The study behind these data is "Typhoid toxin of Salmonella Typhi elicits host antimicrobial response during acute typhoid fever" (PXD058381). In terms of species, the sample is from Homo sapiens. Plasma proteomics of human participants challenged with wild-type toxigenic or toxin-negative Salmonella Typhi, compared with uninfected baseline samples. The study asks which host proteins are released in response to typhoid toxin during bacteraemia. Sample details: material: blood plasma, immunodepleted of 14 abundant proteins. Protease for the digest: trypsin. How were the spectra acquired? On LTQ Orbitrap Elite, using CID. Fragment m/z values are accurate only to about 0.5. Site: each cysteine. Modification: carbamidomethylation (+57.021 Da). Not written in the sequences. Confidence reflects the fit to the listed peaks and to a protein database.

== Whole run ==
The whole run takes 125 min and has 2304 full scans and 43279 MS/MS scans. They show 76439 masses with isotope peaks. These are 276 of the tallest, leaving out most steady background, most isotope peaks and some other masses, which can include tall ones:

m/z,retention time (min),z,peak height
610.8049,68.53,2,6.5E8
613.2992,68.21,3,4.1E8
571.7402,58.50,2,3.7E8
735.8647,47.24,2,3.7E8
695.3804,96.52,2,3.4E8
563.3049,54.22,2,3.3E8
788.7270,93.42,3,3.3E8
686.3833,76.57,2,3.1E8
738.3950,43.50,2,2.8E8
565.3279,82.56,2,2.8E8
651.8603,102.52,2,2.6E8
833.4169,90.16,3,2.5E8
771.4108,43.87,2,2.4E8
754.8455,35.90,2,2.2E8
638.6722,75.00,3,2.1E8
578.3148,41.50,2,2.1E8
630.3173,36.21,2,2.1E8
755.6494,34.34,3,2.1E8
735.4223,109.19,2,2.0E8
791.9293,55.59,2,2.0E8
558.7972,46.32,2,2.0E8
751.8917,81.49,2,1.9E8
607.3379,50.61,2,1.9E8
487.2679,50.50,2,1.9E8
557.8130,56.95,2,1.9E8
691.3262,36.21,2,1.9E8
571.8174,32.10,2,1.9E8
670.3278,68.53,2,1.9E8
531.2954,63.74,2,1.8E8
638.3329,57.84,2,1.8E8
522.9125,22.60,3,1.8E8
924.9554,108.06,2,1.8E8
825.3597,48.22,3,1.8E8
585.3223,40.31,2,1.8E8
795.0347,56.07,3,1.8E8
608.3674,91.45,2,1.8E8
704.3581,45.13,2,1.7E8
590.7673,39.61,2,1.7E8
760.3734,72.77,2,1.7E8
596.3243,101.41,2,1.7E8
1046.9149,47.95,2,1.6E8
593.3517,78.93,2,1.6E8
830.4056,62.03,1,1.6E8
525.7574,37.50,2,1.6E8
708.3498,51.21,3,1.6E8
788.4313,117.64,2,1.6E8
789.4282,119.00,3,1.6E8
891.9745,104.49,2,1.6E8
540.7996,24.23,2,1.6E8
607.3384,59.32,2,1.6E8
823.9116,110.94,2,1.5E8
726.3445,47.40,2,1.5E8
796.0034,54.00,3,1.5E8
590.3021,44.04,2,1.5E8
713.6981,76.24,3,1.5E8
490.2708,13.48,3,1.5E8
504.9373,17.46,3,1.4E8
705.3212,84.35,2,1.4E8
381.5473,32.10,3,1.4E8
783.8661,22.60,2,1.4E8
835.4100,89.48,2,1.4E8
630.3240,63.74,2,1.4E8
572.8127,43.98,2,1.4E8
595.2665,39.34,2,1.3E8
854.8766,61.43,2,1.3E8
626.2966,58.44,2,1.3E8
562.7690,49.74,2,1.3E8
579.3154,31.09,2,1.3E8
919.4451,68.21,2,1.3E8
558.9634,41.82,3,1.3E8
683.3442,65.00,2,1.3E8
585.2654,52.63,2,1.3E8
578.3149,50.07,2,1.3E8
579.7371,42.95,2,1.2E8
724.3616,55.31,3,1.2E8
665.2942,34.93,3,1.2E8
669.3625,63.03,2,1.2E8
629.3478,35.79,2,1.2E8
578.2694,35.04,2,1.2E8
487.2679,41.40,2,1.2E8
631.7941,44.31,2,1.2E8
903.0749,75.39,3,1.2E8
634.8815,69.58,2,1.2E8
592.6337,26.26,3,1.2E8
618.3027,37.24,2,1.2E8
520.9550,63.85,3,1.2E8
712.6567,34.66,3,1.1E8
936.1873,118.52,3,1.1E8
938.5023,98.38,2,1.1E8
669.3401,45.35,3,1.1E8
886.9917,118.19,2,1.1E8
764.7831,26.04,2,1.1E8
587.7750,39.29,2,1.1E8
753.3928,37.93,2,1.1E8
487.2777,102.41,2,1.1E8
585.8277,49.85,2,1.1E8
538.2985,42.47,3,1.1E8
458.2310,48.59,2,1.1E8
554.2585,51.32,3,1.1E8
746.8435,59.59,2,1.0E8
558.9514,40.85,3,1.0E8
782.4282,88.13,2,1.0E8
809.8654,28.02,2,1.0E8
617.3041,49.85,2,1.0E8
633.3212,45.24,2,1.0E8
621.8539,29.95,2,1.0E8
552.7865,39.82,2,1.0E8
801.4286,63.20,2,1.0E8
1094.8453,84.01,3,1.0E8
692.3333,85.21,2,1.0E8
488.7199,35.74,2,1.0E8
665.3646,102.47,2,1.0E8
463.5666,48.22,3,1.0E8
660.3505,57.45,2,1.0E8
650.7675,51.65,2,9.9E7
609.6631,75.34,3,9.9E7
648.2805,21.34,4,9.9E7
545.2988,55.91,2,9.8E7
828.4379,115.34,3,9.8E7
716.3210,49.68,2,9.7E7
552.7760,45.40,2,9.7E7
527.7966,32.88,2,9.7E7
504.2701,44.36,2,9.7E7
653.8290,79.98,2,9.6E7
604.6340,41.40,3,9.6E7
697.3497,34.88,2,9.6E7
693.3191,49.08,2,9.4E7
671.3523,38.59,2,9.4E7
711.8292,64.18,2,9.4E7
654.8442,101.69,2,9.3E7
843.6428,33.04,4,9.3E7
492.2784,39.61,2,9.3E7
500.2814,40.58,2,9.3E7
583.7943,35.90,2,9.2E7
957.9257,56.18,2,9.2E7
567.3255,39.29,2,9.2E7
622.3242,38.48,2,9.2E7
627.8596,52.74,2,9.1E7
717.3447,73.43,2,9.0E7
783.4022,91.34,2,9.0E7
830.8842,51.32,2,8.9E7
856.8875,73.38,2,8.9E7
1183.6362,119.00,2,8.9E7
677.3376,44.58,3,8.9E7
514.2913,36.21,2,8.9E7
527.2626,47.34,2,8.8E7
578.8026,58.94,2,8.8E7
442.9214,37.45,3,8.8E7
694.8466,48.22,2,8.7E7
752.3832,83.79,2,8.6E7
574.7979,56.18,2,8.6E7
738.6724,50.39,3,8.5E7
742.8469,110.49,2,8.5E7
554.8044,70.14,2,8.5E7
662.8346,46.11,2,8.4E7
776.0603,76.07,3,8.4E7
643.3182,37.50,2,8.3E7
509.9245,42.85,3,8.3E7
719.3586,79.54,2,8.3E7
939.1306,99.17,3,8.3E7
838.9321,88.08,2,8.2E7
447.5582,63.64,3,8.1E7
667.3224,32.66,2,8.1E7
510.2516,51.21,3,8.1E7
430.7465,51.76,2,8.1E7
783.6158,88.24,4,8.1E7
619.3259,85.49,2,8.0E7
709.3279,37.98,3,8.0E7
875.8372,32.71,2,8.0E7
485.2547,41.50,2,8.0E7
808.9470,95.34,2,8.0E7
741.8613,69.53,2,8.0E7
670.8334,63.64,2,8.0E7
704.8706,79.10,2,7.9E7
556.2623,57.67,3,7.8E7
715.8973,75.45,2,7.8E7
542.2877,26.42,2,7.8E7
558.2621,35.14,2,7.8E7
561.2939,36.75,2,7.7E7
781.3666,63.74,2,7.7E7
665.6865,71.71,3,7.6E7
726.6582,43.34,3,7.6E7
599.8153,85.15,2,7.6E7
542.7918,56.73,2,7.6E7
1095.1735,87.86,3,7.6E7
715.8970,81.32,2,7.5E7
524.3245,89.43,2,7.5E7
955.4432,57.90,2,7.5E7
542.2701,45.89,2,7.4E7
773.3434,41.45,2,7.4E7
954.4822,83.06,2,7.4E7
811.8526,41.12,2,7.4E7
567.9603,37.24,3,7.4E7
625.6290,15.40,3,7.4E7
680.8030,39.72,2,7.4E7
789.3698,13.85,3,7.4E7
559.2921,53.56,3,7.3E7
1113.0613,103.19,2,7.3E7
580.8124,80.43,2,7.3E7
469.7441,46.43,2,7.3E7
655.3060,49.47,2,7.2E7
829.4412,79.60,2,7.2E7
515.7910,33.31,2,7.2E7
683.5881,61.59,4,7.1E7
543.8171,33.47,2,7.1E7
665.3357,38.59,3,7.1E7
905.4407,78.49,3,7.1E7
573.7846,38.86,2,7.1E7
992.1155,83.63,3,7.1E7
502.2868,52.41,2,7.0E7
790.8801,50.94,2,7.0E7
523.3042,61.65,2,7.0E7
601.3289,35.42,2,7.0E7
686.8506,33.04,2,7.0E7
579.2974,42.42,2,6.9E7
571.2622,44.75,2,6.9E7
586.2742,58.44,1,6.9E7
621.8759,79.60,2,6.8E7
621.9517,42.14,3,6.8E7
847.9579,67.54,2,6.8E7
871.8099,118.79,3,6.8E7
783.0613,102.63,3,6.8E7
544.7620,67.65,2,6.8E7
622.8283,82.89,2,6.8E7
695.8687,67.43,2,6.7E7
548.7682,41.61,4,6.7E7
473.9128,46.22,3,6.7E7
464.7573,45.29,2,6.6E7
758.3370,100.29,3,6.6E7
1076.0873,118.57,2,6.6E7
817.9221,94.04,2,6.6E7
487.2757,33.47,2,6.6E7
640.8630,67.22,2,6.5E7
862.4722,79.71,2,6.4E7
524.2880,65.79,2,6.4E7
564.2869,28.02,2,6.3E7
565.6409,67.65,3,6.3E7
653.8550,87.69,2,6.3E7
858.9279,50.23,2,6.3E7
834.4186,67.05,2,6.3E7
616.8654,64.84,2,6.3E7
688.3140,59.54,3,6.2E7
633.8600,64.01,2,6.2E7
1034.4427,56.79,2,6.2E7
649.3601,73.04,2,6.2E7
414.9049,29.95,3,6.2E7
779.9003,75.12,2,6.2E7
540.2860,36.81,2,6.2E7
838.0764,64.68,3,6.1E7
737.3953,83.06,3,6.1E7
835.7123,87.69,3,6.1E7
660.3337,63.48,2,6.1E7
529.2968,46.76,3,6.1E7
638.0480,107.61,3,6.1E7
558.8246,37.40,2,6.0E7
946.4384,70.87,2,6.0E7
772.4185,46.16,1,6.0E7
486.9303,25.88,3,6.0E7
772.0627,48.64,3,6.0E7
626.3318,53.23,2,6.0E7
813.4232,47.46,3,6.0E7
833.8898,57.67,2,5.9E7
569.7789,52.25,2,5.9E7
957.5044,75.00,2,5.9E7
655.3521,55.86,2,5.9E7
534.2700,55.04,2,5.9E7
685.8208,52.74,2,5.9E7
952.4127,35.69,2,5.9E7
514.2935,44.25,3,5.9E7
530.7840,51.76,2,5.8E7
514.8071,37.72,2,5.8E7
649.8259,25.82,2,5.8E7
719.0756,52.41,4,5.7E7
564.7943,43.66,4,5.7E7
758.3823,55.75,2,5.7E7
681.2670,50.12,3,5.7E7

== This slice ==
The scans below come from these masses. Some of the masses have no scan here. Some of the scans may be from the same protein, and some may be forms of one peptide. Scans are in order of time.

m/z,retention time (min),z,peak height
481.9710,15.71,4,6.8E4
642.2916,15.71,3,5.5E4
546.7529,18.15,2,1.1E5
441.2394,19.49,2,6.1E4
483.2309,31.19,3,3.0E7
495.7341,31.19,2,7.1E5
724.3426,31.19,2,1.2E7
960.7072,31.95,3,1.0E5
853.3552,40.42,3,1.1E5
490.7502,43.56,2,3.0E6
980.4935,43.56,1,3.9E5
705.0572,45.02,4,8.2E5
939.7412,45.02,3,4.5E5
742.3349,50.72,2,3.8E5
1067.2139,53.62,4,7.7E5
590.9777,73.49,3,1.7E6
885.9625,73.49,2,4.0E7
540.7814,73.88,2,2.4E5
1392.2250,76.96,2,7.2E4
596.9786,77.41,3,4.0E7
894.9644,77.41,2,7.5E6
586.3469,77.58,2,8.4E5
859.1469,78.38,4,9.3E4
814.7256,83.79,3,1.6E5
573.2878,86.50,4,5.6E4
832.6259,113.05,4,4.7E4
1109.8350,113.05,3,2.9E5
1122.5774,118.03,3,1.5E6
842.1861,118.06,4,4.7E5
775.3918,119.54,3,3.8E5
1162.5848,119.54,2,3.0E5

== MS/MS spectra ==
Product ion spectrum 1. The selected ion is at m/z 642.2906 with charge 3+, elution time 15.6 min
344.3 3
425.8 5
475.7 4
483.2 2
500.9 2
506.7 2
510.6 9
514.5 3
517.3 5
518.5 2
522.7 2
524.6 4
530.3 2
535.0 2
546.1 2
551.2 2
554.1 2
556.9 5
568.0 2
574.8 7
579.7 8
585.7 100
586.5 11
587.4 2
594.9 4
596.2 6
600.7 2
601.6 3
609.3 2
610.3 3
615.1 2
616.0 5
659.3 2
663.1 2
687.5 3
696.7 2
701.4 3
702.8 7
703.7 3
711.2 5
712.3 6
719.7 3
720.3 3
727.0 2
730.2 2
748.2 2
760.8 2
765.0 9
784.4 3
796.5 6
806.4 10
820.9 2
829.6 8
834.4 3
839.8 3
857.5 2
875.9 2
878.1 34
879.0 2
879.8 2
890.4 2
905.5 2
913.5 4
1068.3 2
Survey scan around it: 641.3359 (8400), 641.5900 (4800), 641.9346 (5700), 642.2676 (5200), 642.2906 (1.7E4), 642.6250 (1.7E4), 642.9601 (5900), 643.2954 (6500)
Best candidate: VAPEHEGHYVCEVQDR (prob. 99%)
Protein: Vascular endothelial growth factor receptor 3 (FLT4, P35916)
Ion assignments: y4 = 517.3 | y6 = 806.4 | y12++ = 765.0 | y14++ = 878.1 | y14+++ = 585.7 | y15++ = 913.5 | b7 = 720.3 | b8 = 857.5 | y14-H2O+++ = 579.7 | b9++ or y12+++ = 510.6

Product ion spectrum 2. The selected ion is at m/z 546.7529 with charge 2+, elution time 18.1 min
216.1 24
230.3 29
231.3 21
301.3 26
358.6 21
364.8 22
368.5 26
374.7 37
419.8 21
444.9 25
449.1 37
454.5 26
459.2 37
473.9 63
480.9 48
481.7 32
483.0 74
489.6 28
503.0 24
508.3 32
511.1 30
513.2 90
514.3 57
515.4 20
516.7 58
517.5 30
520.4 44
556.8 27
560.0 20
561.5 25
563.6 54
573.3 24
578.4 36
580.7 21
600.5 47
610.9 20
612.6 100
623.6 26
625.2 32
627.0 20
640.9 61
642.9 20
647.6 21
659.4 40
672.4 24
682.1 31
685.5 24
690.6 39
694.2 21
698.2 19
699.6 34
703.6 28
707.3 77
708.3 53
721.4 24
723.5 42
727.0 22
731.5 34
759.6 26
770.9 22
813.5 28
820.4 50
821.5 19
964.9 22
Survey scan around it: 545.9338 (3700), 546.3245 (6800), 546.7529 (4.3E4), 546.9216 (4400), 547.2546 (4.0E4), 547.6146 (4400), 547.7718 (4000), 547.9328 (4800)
Best candidate: GAGSIEECAAK (prob. 99%)
Protein: Plasminogen (PLG, P00747)
Ion assignments: y4 = 449.1 | y5 = 578.4 | y6 = 707.3 | y7 = 820.4 | y8++ = 454.5 | y9++ = 483.0 | y7 iso1 = 821.5

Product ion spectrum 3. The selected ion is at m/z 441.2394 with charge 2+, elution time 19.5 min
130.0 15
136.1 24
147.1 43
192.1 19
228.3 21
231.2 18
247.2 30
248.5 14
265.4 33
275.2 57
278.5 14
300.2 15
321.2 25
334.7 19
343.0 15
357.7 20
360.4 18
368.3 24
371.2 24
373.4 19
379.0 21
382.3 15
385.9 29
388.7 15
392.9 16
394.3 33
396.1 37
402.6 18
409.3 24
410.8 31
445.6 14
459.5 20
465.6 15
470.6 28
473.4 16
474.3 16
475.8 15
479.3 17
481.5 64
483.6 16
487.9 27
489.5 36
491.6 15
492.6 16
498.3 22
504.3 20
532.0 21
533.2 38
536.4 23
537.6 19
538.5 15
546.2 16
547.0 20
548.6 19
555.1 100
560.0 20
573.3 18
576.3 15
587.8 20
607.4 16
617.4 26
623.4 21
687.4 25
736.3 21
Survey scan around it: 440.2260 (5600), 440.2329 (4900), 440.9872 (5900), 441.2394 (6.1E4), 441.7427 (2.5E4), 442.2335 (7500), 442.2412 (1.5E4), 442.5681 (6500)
Best candidate: YTLNDKK (prob. 90%)
Protein: Haptoglobin (HP, P00738) (or a close relative)
Ion assignments: y1 = 147.1 | y2 = 275.2 | y4 = 504.3 | y5 = 617.4 | b2 = 265.4 | b5 = 607.4 | b2-H2O = 247.2

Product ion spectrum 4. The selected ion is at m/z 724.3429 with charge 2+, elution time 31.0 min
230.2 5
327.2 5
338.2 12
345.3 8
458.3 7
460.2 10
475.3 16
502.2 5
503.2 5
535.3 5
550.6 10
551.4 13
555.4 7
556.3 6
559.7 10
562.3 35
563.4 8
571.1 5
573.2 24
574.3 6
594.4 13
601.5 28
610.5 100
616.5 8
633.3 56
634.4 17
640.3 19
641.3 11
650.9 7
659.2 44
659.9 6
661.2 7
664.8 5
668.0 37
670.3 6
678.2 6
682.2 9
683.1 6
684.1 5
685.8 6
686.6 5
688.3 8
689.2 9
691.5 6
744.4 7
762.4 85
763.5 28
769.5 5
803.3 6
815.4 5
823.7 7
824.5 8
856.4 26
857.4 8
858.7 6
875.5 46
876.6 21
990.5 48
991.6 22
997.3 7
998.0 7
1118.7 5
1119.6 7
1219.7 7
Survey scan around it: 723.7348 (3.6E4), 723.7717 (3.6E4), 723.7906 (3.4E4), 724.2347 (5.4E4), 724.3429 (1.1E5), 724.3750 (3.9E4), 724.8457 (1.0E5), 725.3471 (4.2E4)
Best candidate: IDTQDIEASHYR (prob. 99%)
Protein: Complement C5 (C5, P01031)
Ion assignments: y2 = 338.2 | y3 = 475.3 | y4 = 562.3 | y5 = 633.3 | y6 = 762.4 | y7 = 875.5 | y8 = 990.5 | y9 = 1118.7 | y9++ = 559.7 | y10 = 1219.7 | y10++ = 610.5 | y11++ = 668.0 | b5 = 573.2 | b7 = 815.4 | y6-H2O = 744.4 | y10-H2O++ = 601.5 | b5-H2O = 555.4 | y4 iso1 = 563.4 | b5 iso1 = 574.3 | y5 iso1 = 634.4 | y6 iso1 = 763.5 | y7 iso1 = 876.6 | y8 iso1 = 991.6

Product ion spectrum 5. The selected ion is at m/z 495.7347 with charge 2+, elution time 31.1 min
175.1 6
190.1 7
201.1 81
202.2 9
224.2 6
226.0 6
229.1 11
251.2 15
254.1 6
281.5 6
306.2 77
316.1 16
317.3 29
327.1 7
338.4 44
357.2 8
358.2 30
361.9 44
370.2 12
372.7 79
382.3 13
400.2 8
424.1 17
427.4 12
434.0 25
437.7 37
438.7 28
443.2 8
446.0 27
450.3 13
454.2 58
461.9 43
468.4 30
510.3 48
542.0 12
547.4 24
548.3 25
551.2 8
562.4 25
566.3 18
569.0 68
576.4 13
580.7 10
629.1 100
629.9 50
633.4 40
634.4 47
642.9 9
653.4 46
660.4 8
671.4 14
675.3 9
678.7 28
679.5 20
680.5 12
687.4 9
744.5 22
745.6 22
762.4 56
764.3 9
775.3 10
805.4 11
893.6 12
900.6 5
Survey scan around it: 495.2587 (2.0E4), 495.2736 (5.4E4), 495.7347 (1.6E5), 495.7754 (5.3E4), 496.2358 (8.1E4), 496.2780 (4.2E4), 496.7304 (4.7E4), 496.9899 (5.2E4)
Relative to scan 4, this peptide measures about 457.22 Da lighter. The two peak together, so the shorter may have broken off the longer in the ion source. The peaks in common include that scan's y2, y4, y5 and y6. Moved by the same mass: that scan's b7 to 358.2 (b3 here).
Best candidate: DIEASHYR (prob. 90%)
Protein: Complement C5 (C5, P01031)
Ion assignments: y1 = 175.1 | y2 = 338.4 | y4 = 562.4 | y5 = 633.4 | y5++ = 317.3 | y6 = 762.4 | b2 = 229.1 | b3 = 358.2 | b6 = 653.4 | b6++ = 327.1 | y6-H2O = 744.5 | a2 = 201.1

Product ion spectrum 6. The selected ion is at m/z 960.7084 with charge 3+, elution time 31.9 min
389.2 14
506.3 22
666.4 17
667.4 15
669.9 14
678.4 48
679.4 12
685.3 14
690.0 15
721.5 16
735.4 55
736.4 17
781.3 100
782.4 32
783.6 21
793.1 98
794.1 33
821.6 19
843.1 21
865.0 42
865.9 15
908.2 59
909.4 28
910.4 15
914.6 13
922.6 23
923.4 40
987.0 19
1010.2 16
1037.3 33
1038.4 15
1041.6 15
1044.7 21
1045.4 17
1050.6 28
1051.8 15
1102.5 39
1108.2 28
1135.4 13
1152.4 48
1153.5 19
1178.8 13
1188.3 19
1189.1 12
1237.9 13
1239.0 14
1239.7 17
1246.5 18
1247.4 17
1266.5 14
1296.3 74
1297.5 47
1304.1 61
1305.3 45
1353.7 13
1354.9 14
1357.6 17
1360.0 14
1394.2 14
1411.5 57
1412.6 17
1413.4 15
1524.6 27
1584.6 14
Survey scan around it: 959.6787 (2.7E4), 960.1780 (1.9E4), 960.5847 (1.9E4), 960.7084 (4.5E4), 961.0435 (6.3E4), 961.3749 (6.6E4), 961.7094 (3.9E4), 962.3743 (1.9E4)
Best candidate: RHLVCN[+0.9840]GDQDCLDGSDEDDCEDVR (prob. 95%)
Protein: Complement component C8 alpha chain (C8A, P07357)
Ion assignments: y3 = 389.2 | y5 = 678.4 | y7 = 908.2 | y8 = 1037.3 | y9 = 1152.4 | y11 = 1296.3 | y12 = 1411.5 | y13 = 1524.6 | y14++ = 843.1 | y18++ = 1050.6 | y19++ = 1108.2 | y20++ = 1188.3 | b4 = 506.3 | b5 = 666.4 | b6 = 781.3 | b12++ = 735.4 | b13 = 1584.6 | b14++ = 821.6 | b15++ = 865.0 | b16++ = 922.6 | b17++ = 987.0 | b18++ = 1044.7 | b21++ = 1246.5 | b22++ = 1304.1 | y9-NH3 = 1135.4 | y6 or b13++ = 793.1 | b23++ or y23-H2O++ = 1353.7 | y5 iso1 = 679.4 | b6 iso1 = 782.4 | y7 iso1 = 909.4 | y8 iso1 = 1038.4 | y9 iso1 = 1153.5 | y11 iso1 = 1297.5 | y12 iso1 = 1412.6

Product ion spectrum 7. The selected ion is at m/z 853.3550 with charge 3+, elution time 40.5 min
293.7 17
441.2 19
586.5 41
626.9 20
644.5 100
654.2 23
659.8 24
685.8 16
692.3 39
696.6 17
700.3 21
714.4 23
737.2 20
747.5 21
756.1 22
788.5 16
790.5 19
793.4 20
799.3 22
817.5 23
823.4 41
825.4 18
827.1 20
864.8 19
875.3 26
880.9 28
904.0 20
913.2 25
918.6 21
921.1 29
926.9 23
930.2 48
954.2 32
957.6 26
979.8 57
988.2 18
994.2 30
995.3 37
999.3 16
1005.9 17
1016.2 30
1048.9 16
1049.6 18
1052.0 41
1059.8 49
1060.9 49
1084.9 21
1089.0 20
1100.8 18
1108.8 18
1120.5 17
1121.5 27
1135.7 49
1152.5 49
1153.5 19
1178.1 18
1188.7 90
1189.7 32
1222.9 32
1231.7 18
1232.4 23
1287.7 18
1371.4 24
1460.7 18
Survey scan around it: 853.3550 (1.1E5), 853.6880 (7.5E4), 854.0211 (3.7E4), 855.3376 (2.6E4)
Best candidate: PGTGQCVCPAGWVGEQCQHCGGR (prob. 90%)
Protein: Attractin (ATRN, O75882)
Ion assignments: y5 = 586.5 | y10 = 1188.7 | y11 = 1287.7 | y11++ = 644.5 | y16++ = 930.2 | y17++ = 979.8 | y18++ = 1059.8 | b5 = 441.2 | b7 = 700.3 | b9 = 957.6 | b13++ = 685.8 | b20++ = 1135.7 | y6 or b14++ = 714.4 | y10 iso1 = 1189.7

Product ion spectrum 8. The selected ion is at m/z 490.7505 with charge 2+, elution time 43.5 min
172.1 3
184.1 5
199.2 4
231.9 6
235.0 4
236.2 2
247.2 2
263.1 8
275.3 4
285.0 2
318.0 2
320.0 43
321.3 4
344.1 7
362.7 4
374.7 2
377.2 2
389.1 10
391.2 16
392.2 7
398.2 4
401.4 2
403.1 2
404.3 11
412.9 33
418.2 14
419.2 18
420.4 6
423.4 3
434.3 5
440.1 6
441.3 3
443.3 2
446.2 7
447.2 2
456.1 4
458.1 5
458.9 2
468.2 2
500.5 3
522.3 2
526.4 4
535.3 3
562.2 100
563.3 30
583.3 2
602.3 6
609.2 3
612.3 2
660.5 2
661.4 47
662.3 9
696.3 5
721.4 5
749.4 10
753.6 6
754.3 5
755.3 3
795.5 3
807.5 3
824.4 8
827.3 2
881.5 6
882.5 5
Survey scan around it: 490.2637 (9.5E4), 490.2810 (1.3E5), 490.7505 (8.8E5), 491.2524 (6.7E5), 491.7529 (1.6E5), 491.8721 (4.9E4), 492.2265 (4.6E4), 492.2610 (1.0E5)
Best candidate: VGYVSGWGR (prob. 99%)
Protein: Haptoglobin (HP, P00738)
Ion assignments: y3 = 418.2 | y5 = 562.2 | y6 = 661.4 | y7 = 824.4 | y7++ = 412.9 | y8 = 881.5 | b3 = 320.0 | b4 = 419.2 | b7 = 749.4 | a4 = 391.2 | y6 iso1 = 662.3

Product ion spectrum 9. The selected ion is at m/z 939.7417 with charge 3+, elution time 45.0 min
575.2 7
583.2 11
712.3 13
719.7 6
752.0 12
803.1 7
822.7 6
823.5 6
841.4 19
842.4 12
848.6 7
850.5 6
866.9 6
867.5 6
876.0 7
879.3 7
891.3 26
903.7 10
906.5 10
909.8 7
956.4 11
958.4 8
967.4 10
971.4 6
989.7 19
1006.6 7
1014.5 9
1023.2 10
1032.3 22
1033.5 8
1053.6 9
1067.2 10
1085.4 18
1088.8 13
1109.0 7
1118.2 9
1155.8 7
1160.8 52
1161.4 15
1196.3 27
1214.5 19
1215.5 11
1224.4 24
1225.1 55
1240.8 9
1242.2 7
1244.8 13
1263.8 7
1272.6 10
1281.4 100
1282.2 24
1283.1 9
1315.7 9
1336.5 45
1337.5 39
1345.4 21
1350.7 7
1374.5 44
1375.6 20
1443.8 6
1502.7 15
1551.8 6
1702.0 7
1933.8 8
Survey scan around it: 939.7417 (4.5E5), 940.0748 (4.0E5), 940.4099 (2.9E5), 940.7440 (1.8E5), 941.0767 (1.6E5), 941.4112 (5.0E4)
Best candidate: KQLGAGSIEECAAKCEEDEEFTCR (prob. 99%)
Protein: Plasminogen (PLG, P00747)
Ion assignments: y4 = 583.2 | y5 = 712.3 | y6 = 841.4 | y7 = 956.4 | y8 = 1085.4 | y9 = 1214.5 | y10 = 1374.5 | y11 = 1502.7 | y11++ = 752.0 | y15 = 1933.8 | y15++ = 967.4 | y16++ = 1032.3 | y17++ = 1088.8 | y19++ = 1160.8 | y20++ = 1196.3 | y21++ = 1224.4 | y22++ = 1281.4 | y23++ = 1345.4 | b13 = 1315.7 | b14 = 1443.8 | b16++ = 866.9 | b19++ = 1053.6 | b20++ = 1118.2 | b22++ = 1242.2 | y15-H2O++ = 958.4 | b9-NH3 = 867.5 | b20-H2O++ = 1109.0 | y6 iso1 = 842.4 | y9 iso1 = 1215.5 | y10 iso1 = 1375.6

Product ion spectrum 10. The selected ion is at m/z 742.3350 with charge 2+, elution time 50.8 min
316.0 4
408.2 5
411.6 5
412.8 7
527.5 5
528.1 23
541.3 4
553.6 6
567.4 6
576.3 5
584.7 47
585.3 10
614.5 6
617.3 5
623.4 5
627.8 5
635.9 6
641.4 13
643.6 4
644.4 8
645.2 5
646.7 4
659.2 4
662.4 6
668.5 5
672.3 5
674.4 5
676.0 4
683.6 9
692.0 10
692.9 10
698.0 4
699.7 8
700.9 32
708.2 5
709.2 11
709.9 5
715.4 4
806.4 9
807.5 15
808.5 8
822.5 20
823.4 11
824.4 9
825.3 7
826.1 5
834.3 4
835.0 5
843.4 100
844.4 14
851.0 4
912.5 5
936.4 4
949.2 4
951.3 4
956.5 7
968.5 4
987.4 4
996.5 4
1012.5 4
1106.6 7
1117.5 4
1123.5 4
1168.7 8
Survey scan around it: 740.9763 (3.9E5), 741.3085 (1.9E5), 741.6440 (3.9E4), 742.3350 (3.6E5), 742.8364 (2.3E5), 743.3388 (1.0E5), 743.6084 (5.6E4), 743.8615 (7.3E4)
Best candidate: [+27.9949]-TDAPDLPEENQAR (prob. 85%)
Protein: Complement C5 (C5, P01031)
Ion assignments: y5 = 617.3 | y7 = 843.4 | y8 = 956.5 | y10 = 1168.7 | y10++ = 584.7 | b3 = 316.0 | b5 = 528.1 | b6 = 641.4 | b9 = 996.5 | y7 iso1 = 844.4

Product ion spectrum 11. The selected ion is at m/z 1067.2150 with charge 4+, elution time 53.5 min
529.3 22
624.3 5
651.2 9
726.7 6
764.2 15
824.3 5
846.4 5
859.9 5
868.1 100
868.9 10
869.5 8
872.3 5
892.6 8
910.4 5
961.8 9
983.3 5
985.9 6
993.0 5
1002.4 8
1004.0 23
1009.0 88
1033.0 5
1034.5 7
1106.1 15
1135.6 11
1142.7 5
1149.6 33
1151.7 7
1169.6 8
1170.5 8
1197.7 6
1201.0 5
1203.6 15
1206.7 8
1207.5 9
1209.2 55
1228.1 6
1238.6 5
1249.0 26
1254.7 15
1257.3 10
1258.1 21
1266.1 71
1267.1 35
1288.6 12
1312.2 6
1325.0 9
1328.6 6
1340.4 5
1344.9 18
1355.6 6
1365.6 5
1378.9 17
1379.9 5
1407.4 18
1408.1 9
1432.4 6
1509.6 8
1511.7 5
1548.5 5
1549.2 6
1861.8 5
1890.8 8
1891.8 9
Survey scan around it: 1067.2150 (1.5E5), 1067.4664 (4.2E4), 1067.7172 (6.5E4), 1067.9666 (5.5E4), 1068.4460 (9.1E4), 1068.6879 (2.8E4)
Best candidate: FSPATHPSEGLEENYCRNPDNDPQGPWCYTTDPEKR selected as M+1 (prob. 85%)
Protein: Plasminogen (PLG, P00747)
Ion assignments: y4 = 529.3 | y7 = 846.4 | y9 = 1169.6 | y10 = 1355.6 | y12 = 1509.6 | y14++ = 868.1 | y19+++ = 764.2 | y21+++ = 869.5 | y23+++ = 961.8 | y31+++ = 1254.7 | y32+++ = 1288.6 | y33+++ = 1312.2 | b16++ = 910.4 | b22++ = 1266.1 | b24++ = 1378.9 | b25++ = 1407.4 | b20-H2O++ = 1142.7

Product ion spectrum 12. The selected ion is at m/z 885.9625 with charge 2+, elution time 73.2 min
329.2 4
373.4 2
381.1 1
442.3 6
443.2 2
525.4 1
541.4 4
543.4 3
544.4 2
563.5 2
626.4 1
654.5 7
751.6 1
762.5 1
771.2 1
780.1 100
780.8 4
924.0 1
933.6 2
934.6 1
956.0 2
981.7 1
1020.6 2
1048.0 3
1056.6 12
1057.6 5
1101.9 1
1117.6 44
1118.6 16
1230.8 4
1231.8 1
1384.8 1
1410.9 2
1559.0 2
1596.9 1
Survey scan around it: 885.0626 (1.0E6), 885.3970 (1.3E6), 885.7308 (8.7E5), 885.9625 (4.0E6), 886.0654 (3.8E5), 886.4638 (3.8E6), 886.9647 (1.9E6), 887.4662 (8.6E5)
Best candidate: VIPACLPSPNYVVADR (prob. 99%)
Protein: Plasminogen (PLG, P00747)
Ion assignments: y8 = 933.6 | y10 = 1117.6 | y11 = 1230.8 | y14 = 1559.0 | y14++ = 780.1 | b5 = 541.4 | b6 = 654.5 | b13 = 1410.9 | b15 = 1596.9 | y4-H2O = 442.3 | y4-H2O iso1 = 443.2 | y8 iso1 = 934.6 | y10 iso1 = 1118.6 | y11 iso1 = 1231.8

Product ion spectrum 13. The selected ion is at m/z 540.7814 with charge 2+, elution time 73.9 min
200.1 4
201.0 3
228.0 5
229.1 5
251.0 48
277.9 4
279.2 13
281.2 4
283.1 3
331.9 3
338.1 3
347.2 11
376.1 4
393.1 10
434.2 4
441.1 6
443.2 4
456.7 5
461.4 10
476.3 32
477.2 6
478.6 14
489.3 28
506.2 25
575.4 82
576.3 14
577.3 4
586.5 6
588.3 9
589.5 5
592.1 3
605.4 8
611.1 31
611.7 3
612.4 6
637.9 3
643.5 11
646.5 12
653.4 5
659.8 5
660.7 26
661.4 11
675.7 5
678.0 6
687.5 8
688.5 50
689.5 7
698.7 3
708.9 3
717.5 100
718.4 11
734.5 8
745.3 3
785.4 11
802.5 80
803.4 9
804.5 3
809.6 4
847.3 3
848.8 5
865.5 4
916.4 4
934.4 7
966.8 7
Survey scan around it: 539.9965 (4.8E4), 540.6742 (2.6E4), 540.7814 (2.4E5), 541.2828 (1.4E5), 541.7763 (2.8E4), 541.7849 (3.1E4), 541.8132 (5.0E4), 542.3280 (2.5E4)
Best candidate: N[+0.9840]YNLVESLK (prob. 85%)
Protein: Heparin cofactor 2 (SERPIND1, P05546)
Ion assignments: y3 = 347.2 | y4 = 476.3 | y5 = 575.4 | y6 = 688.5 | y7 = 802.5 | b2 = 279.2 | b3 = 393.1 | b4 = 506.2 | b5 = 605.4 | b8 = 934.4 | y7-NH3 = 785.4 | b3-NH3 = 376.1 | b4-NH3 = 489.3 | b5-NH3 = 588.3 | b8-H2O = 916.4 | a2 = 251.0 | y4 iso1 = 477.2 | y5 iso1 = 576.3 | y6 iso1 = 689.5 | y7 iso1 = 803.4

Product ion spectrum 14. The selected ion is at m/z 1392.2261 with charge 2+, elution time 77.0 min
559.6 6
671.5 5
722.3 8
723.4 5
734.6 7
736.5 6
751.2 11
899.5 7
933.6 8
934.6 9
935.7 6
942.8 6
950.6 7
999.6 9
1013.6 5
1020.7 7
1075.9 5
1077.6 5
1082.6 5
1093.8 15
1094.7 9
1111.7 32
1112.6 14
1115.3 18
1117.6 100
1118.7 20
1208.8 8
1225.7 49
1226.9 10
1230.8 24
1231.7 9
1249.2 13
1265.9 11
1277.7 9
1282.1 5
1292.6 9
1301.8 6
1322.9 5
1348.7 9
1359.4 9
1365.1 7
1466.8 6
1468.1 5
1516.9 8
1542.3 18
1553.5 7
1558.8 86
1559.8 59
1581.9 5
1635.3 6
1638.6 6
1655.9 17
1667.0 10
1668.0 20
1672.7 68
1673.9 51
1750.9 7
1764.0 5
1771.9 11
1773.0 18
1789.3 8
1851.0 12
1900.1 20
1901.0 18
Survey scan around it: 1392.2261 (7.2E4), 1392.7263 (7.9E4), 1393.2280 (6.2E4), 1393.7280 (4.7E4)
Best candidate: none found

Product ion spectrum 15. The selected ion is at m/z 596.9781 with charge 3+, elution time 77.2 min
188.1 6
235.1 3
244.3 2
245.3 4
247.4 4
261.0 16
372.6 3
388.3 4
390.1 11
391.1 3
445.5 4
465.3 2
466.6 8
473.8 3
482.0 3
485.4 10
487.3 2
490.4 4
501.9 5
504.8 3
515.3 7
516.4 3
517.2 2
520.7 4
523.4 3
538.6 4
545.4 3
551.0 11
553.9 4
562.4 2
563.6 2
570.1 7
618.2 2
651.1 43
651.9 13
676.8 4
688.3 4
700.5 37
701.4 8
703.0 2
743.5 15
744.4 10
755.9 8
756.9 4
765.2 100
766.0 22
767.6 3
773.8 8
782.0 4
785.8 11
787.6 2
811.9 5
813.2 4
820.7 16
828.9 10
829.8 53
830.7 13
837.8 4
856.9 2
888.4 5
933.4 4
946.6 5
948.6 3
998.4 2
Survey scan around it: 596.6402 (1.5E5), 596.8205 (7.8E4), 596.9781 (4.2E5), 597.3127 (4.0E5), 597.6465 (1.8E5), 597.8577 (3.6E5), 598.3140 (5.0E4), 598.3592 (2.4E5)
Best candidate: MEEVEAMLLPETLKR (prob. 99%)
Protein: Alpha-1-antichymotrypsin (SERPINA3, P01011)
Ion assignments: y6 = 743.5 | y8++ = 485.4 | y9++ = 551.0 | y11++ = 651.1 | y12++ = 700.5 | y13++ = 765.2 | y14++ = 829.8 | b2 = 261.0 | b3 = 390.1 | b5 = 618.2 | b8 = 933.4 | y14-H2O++ = 820.7 | b3 iso1 = 391.1

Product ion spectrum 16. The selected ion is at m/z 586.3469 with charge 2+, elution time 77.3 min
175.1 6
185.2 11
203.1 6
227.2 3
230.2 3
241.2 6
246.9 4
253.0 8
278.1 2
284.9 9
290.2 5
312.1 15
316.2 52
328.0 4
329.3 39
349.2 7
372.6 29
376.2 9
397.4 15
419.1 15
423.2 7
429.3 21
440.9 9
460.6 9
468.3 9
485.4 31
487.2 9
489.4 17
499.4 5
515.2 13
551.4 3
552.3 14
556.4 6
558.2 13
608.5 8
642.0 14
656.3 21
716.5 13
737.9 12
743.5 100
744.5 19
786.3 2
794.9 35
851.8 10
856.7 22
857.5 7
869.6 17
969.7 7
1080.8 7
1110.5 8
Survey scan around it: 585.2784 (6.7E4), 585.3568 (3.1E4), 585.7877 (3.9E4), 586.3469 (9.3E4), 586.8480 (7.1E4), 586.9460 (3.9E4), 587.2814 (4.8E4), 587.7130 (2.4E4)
Compared with scan 15, the neutral mass is about 617.23 Da lighter. Recurring here: scan 15's y6 and y8++. Moved by the same mass: that scan's b8 to 316.2 (b3 here).
Best candidate: AMLLPETLKR (prob. 98%)
Protein: Alpha-1-antichymotrypsin (SERPINA3, P01011)
Ion assignments: y6 = 743.5 | y6++ = 372.6 | y7 = 856.7 | y8 = 969.7 | y8++ = 485.4 | b2 = 203.1 | b3 = 316.2 | b4 = 429.3 | b8 = 869.6 | y4-H2O = 499.4 | b2-H2O = 185.2 | y6 iso1 = 744.5 | y7 iso1 = 857.5

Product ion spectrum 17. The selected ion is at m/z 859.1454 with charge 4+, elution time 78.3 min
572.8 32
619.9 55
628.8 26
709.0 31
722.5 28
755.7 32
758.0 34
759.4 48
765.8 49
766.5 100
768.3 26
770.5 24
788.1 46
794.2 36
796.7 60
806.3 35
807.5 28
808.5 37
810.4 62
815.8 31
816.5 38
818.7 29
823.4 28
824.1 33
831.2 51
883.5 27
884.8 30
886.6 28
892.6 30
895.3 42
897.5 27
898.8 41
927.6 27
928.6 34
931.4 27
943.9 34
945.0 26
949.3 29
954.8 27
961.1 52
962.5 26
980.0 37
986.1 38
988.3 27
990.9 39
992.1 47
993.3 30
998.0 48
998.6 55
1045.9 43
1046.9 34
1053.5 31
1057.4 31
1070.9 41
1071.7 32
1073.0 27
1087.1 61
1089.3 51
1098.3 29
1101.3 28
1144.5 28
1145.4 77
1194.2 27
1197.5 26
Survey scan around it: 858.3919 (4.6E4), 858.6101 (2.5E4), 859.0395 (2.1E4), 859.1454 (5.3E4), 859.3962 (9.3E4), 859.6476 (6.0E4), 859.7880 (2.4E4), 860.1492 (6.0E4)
Best candidate: SLLQPNKFGGTICSGDIWDQASCSSSTTCVR selected as M+1 (prob. 85%)
Protein: Complement component C8 alpha chain (C8A, P07357)
Ion assignments: y7 = 810.4 | y8 = 897.5 | y9 = 1057.4 | y10 = 1144.5 | y19++ = 1089.3 | y25+++ = 927.6 | b8 = 928.6 | b12++ = 628.8 | b13++ = 709.0 | b17++ = 895.3 | b18++ = 988.3 | b19++ = 1045.9 | y11-H2O = 1197.5 | b21++ or y20++ = 1145.4

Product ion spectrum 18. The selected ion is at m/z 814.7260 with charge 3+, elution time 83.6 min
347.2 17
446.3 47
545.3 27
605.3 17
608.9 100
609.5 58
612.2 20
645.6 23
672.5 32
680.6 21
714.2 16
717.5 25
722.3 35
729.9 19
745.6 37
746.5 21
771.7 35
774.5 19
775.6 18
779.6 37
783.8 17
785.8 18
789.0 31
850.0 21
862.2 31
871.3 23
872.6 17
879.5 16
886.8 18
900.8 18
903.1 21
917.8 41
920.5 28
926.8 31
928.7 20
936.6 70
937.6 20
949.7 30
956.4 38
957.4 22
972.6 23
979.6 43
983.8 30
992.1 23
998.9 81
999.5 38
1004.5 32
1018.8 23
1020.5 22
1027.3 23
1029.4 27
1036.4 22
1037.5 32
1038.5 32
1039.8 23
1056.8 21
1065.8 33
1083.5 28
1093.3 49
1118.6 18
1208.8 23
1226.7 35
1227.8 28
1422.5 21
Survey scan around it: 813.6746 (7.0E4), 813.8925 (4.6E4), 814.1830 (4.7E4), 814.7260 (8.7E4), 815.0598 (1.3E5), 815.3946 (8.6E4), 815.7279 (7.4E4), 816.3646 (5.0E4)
Best candidate: FSDASYQSINIPVTQN[+0.9840]MVPSSR (prob. 50%); or FSDASYQSINIPVTQ[+0.9840]NMVPSSR (prob. 15%)
Protein: Complement C5 (C5, P01031), if the peptide is right
Ion assignments (first sequence): y4 = 446.3 | y5 = 545.3 | y9 = 1020.5 | y11++ = 608.9 | y13++ = 722.3 | y16++ = 886.8 | b9 = 999.5 | b11 = 1226.7 | b17++ = 949.7 | b18++ = 998.9 | b11 iso1 = 1227.8

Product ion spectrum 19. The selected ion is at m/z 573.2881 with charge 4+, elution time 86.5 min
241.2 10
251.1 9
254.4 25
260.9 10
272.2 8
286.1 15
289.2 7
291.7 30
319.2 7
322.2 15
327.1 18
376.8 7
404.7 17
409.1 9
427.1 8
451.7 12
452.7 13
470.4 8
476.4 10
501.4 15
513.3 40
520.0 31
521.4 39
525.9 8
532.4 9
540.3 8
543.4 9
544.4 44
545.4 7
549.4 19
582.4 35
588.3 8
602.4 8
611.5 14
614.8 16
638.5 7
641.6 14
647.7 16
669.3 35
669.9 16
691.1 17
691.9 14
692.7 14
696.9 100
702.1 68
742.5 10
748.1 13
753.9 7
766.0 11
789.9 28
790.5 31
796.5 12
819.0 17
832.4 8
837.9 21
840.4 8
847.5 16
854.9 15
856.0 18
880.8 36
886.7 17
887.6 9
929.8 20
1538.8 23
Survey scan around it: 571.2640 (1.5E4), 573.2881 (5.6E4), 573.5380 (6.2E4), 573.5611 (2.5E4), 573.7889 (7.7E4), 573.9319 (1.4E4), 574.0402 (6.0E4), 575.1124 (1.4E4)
Best candidate: WVM[+15.9949]VPMM[+15.9949]SLHHLTIPYFR (prob. 70%); or WVMVPM[+15.9949]M[+15.9949]SLHHLTIPYFR (prob. 15%); or WVM[+15.9949]VPM[+15.9949]MSLHHLTIPYFR (prob. 10%)
Protein: Alpha-1-antichymotrypsin (SERPINA3, P01011)
Ion assignments (first sequence): y2 = 322.2 | y4 = 582.4 | y4++ = 291.7 | y6 = 796.5 | y11++ = 692.7 | y12++ = 766.0 | y15++ = 929.8 | y16+++ = 669.3 | y17+++ = 702.1 | b2 = 286.1 | b4 = 532.4 | b12++ = 748.1 | b14++ = 854.9 | y10-H2O+++ = 427.1 | b6-H2O = 742.5

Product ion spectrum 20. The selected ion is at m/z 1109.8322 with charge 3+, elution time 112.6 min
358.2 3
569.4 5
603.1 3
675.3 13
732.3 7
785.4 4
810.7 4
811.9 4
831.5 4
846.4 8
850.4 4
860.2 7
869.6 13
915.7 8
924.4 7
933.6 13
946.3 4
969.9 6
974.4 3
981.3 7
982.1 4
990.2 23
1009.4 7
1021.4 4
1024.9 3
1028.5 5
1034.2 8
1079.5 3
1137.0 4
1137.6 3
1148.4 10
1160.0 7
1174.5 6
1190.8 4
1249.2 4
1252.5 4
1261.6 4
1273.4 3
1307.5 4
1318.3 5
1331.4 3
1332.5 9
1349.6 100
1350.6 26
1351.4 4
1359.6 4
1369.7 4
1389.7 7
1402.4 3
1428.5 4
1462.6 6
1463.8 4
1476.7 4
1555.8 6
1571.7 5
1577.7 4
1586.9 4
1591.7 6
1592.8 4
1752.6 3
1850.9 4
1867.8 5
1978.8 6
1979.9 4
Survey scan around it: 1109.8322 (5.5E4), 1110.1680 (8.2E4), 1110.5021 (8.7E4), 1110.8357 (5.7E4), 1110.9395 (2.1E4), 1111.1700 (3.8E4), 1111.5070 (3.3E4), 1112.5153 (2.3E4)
Best candidate: KDDIMLDEGMLQSLM[+15.9949]ELPDQYNYGMYAK (prob. 99%)
Protein: Complement component C8 alpha chain (C8A, P07357)
Ion assignments: y6 = 732.3 | y7 = 846.4 | y8 = 1009.4 | y10 = 1252.5 | y11 = 1349.6 | y11++ = 675.3 | y12 = 1462.6 | y16++ = 969.9 | y17++ = 1034.2 | y21++ = 1249.2 | b5 = 603.1 | b10 = 1148.4 | b11 = 1261.6 | b12 = 1389.7 | b13 = 1476.7 | b16++ = 933.6 | b17 = 1978.8 | b17++ = 990.2 | b20++ = 1160.0 | b26++ = 1555.8 | y11-NH3 = 1332.5 | y17-H2O++ = 1024.9 | b14-H2O = 1571.7 | b16-H2O++ = 924.4 | y11 iso1 = 1350.6 | y12 iso1 = 1463.8 | b17 iso1 = 1979.9

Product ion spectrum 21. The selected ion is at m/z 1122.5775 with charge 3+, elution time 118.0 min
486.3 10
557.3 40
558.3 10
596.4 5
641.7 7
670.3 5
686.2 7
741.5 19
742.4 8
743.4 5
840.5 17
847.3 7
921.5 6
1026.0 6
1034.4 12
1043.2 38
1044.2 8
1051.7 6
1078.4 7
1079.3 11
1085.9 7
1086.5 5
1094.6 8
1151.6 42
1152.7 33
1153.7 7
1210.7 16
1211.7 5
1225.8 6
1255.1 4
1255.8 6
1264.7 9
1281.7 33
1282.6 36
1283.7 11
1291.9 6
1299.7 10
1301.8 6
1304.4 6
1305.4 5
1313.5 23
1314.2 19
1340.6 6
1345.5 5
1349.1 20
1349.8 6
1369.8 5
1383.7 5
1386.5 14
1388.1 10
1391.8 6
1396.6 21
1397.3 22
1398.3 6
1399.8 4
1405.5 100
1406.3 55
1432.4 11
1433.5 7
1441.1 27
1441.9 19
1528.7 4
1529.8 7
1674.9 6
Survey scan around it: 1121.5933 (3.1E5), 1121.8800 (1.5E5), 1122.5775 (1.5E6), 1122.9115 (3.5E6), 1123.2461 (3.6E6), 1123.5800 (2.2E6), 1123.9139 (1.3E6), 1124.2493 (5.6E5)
Best candidate: RVINLPLDSMAAPWETGDTFPDVVAIAPDVR (prob. 90%)
Protein: N-acetylmuramoyl-L-alanine amidase (PGLYRP2, Q96PD5)
Ion assignments: y4 = 486.3 | y5 = 557.3 | y6 = 670.3 | y7 = 741.5 | y8 = 840.5 | y11 = 1151.6 | y13 = 1399.8 | y19++ = 1043.2 | b5 = 596.4 | b11 = 1210.7 | b12 = 1281.7 | b24++ = 1313.5 | b25++ = 1349.1 | b26++ = 1405.5 | b27++ = 1441.1 | b12-NH3 = 1264.7 | b24-H2O++ = 1304.4 | y5 iso1 = 558.3 | y7 iso1 = 742.4 | y11 iso1 = 1152.7 | b11 iso1 = 1211.7

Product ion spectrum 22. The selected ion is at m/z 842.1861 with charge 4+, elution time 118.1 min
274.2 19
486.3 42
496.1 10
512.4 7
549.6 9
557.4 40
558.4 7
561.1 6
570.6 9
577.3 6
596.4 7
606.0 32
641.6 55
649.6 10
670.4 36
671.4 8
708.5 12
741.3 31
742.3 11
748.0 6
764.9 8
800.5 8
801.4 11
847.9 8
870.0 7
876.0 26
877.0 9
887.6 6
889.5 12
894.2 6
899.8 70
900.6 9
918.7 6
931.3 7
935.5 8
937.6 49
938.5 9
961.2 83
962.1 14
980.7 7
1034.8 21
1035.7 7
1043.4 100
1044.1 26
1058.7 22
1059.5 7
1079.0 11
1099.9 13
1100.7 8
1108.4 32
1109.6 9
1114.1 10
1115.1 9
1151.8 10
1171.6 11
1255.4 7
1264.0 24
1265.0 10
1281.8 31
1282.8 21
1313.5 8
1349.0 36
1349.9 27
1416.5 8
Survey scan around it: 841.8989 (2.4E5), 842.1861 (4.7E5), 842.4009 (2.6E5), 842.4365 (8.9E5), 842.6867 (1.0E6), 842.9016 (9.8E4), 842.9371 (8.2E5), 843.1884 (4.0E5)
Same neutral mass as scan 21, in a different charge state and at about the same time. The peaks in common include scan 21's b24++, b25++, y4, y5, y6, y7, y11 and y19++.
Best candidate: RVINLPLDSMAAPWETGDTFPDVVAIAPDVR (prob. 90%)
Protein: N-acetylmuramoyl-L-alanine amidase (PGLYRP2, Q96PD5)
Ion assignments: y2 = 274.2 | y4 = 486.3 | y5 = 557.4 | y6 = 670.4 | y7 = 741.3 | y11 = 1151.8 | y19++ = 1043.4 | y20++ = 1079.0 | y21++ = 1114.1 | b5 = 596.4 | b10++ = 570.6 | b11++ = 606.0 | b12 = 1281.8 | b12++ = 641.6 | b15++ = 847.9 | b19++ = 1034.8 | b20++ = 1108.4 | b23++ = 1264.0 | b24++ = 1313.5 | b25++ = 1349.0 | a9 = 980.7 | y5 iso1 = 558.4 | y6 iso1 = 671.4 | y7 iso1 = 742.3 | b12 iso1 = 1282.8

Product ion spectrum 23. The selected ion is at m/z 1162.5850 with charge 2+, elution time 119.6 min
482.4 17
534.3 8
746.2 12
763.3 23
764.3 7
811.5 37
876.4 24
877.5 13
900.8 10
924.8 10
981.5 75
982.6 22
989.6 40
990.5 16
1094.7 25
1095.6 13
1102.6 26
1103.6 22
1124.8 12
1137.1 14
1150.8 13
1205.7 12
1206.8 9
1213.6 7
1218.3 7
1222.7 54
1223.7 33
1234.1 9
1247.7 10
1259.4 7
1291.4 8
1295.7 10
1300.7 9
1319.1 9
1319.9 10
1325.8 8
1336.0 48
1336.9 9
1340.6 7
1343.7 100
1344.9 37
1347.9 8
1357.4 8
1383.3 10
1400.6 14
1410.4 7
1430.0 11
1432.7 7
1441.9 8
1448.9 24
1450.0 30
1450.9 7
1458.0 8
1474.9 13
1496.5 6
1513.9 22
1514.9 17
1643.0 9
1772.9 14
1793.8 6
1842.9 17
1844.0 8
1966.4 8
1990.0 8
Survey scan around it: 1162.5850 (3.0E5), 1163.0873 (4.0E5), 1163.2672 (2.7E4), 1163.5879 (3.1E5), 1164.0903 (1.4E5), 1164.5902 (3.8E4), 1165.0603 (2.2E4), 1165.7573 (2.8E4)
Best candidate: [+27.9949]-DYNLNDILLQLGIEEAFTSK (prob. 85%)
Protein: Alpha-1-antichymotrypsin (SERPINA3, P01011)
Ion assignments: y4 = 482.4 | y7 = 811.5 | y9 = 981.5 | y10 = 1094.7 | y11 = 1222.7 | y12 = 1336.0 | y13 = 1448.9 | b4 = 534.3 | b6 = 763.3 | b7 = 876.4 | b8 = 989.6 | b9 = 1102.6 | b11 = 1343.7 | b13 = 1513.9 | b14 = 1643.0 | b16 = 1842.9 | b17 = 1990.0 | y11-NH3 = 1205.7 | y16-H2O = 1772.9 | b6-NH3 = 746.2 | b10-NH3 = 1213.6 | b11-H2O = 1325.8 | b6 iso1 = 764.3 | b7 iso1 = 877.5 | y9 iso1 = 982.6 | b8 iso1 = 990.5 | y10 iso1 = 1095.6 | b9 iso1 = 1103.6 | y11-NH3 iso1 = 1206.8 | y11 iso1 = 1223.7 | y12 iso1 = 1336.9 | b11 iso1 = 1344.9 | b13 iso1 = 1514.9 | b16 iso1 = 1844.0

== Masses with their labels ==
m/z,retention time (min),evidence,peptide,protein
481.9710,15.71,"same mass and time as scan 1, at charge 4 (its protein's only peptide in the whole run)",VAPEHEGHYVCEVQDR,FLT4 (rests on one peptide)
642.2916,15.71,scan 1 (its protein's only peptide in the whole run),VAPEHEGHYVCEVQDR,FLT4 (rests on one peptide)
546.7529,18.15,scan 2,GAGSIEECAAK,PLG
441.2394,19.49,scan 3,YTLNDKK,HP (or a close relative)
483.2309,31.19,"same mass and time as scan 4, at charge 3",IDTQDIEASHYR,C5
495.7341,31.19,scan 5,DIEASHYR,C5
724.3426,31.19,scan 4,IDTQDIEASHYR,C5
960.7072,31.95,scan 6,RHLVCN[+0.9840]GDQDCLDGSDEDDCEDVR,C8A
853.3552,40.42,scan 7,PGTGQCVCPAGWVGEQCQHCGGR,ATRN
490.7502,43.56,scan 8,VGYVSGWGR,HP
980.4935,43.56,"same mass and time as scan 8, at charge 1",VGYVSGWGR,HP
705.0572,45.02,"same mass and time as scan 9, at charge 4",KQLGAGSIEECAAKCEEDEEFTCR,PLG
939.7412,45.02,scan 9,KQLGAGSIEECAAKCEEDEEFTCR,PLG
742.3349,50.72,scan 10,[+27.9949]-TDAPDLPEENQAR,C5
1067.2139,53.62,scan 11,FSPATHPSEGLEENYCRNPDNDPQGPWCYTTDPEKR selected as M+1,PLG
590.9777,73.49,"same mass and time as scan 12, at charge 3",VIPACLPSPNYVVADR,PLG
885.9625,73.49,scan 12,VIPACLPSPNYVVADR,PLG
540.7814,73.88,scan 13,N[+0.9840]YNLVESLK,SERPIND1
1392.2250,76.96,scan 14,unassigned,-
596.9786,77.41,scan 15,MEEVEAMLLPETLKR,SERPINA3
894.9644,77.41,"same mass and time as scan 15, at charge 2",MEEVEAMLLPETLKR,SERPINA3
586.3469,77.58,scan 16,AMLLPETLKR,SERPINA3
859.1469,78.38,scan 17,SLLQPNKFGGTICSGDIWDQASCSSSTTCVR selected as M+1,C8A
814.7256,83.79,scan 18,FSDASYQSINIPVTQN[+0.9840]MVPSSR (only a guess),"C5, if the peptide is right"
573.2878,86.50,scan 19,WVM[+15.9949]VPMM[+15.9949]SLHHLTIPYFR (site uncertain),SERPINA3
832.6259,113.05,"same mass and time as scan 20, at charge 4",KDDIMLDEGMLQSLM[+15.9949]ELPDQYNYGMYAK,C8A
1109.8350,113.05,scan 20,KDDIMLDEGMLQSLM[+15.9949]ELPDQYNYGMYAK,C8A
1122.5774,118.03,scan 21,RVINLPLDSMAAPWETGDTFPDVVAIAPDVR,PGLYRP2
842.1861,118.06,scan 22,RVINLPLDSMAAPWETGDTFPDVVAIAPDVR,PGLYRP2
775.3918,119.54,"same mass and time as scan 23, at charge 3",[+27.9949]-DYNLNDILLQLGIEEAFTSK,SERPINA3
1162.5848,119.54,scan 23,[+27.9949]-DYNLNDILLQLGIEEAFTSK,SERPINA3

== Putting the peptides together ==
- Scans 2, 9, 11 and 12: 4 peptides of Plasminogen (PLG, P00747). These scans cover residues 39-62, 137-172 and 681-696 of its 810 residues.
- Scans 3 and 8: 2 peptides of Haptoglobin (HP, P00738). These scans cover residues 66-72 and 278-286 of its 406 residues. 1 of the peptides could also come from a close relative.
- Scans 4, 5 and 10: 3 peptides of Complement C5 (C5, P01031). These scans cover residues 437-449 and 1381-1392 of its 1676 residues. Scan 18 may belong here too.
- Scans 6, 17 and 20: 3 peptides of Complement component C8 alpha chain (C8A, P07357). These scans cover residues 62-92, 111-134 and 305-332 of its 584 residues.
- Scans 15, 16, 19 and 23: 4 peptides of Alpha-1-antichymotrypsin (SERPINA3, P01011). These scans cover residues 238-255, 284-298 and 321-340 of its 423 residues.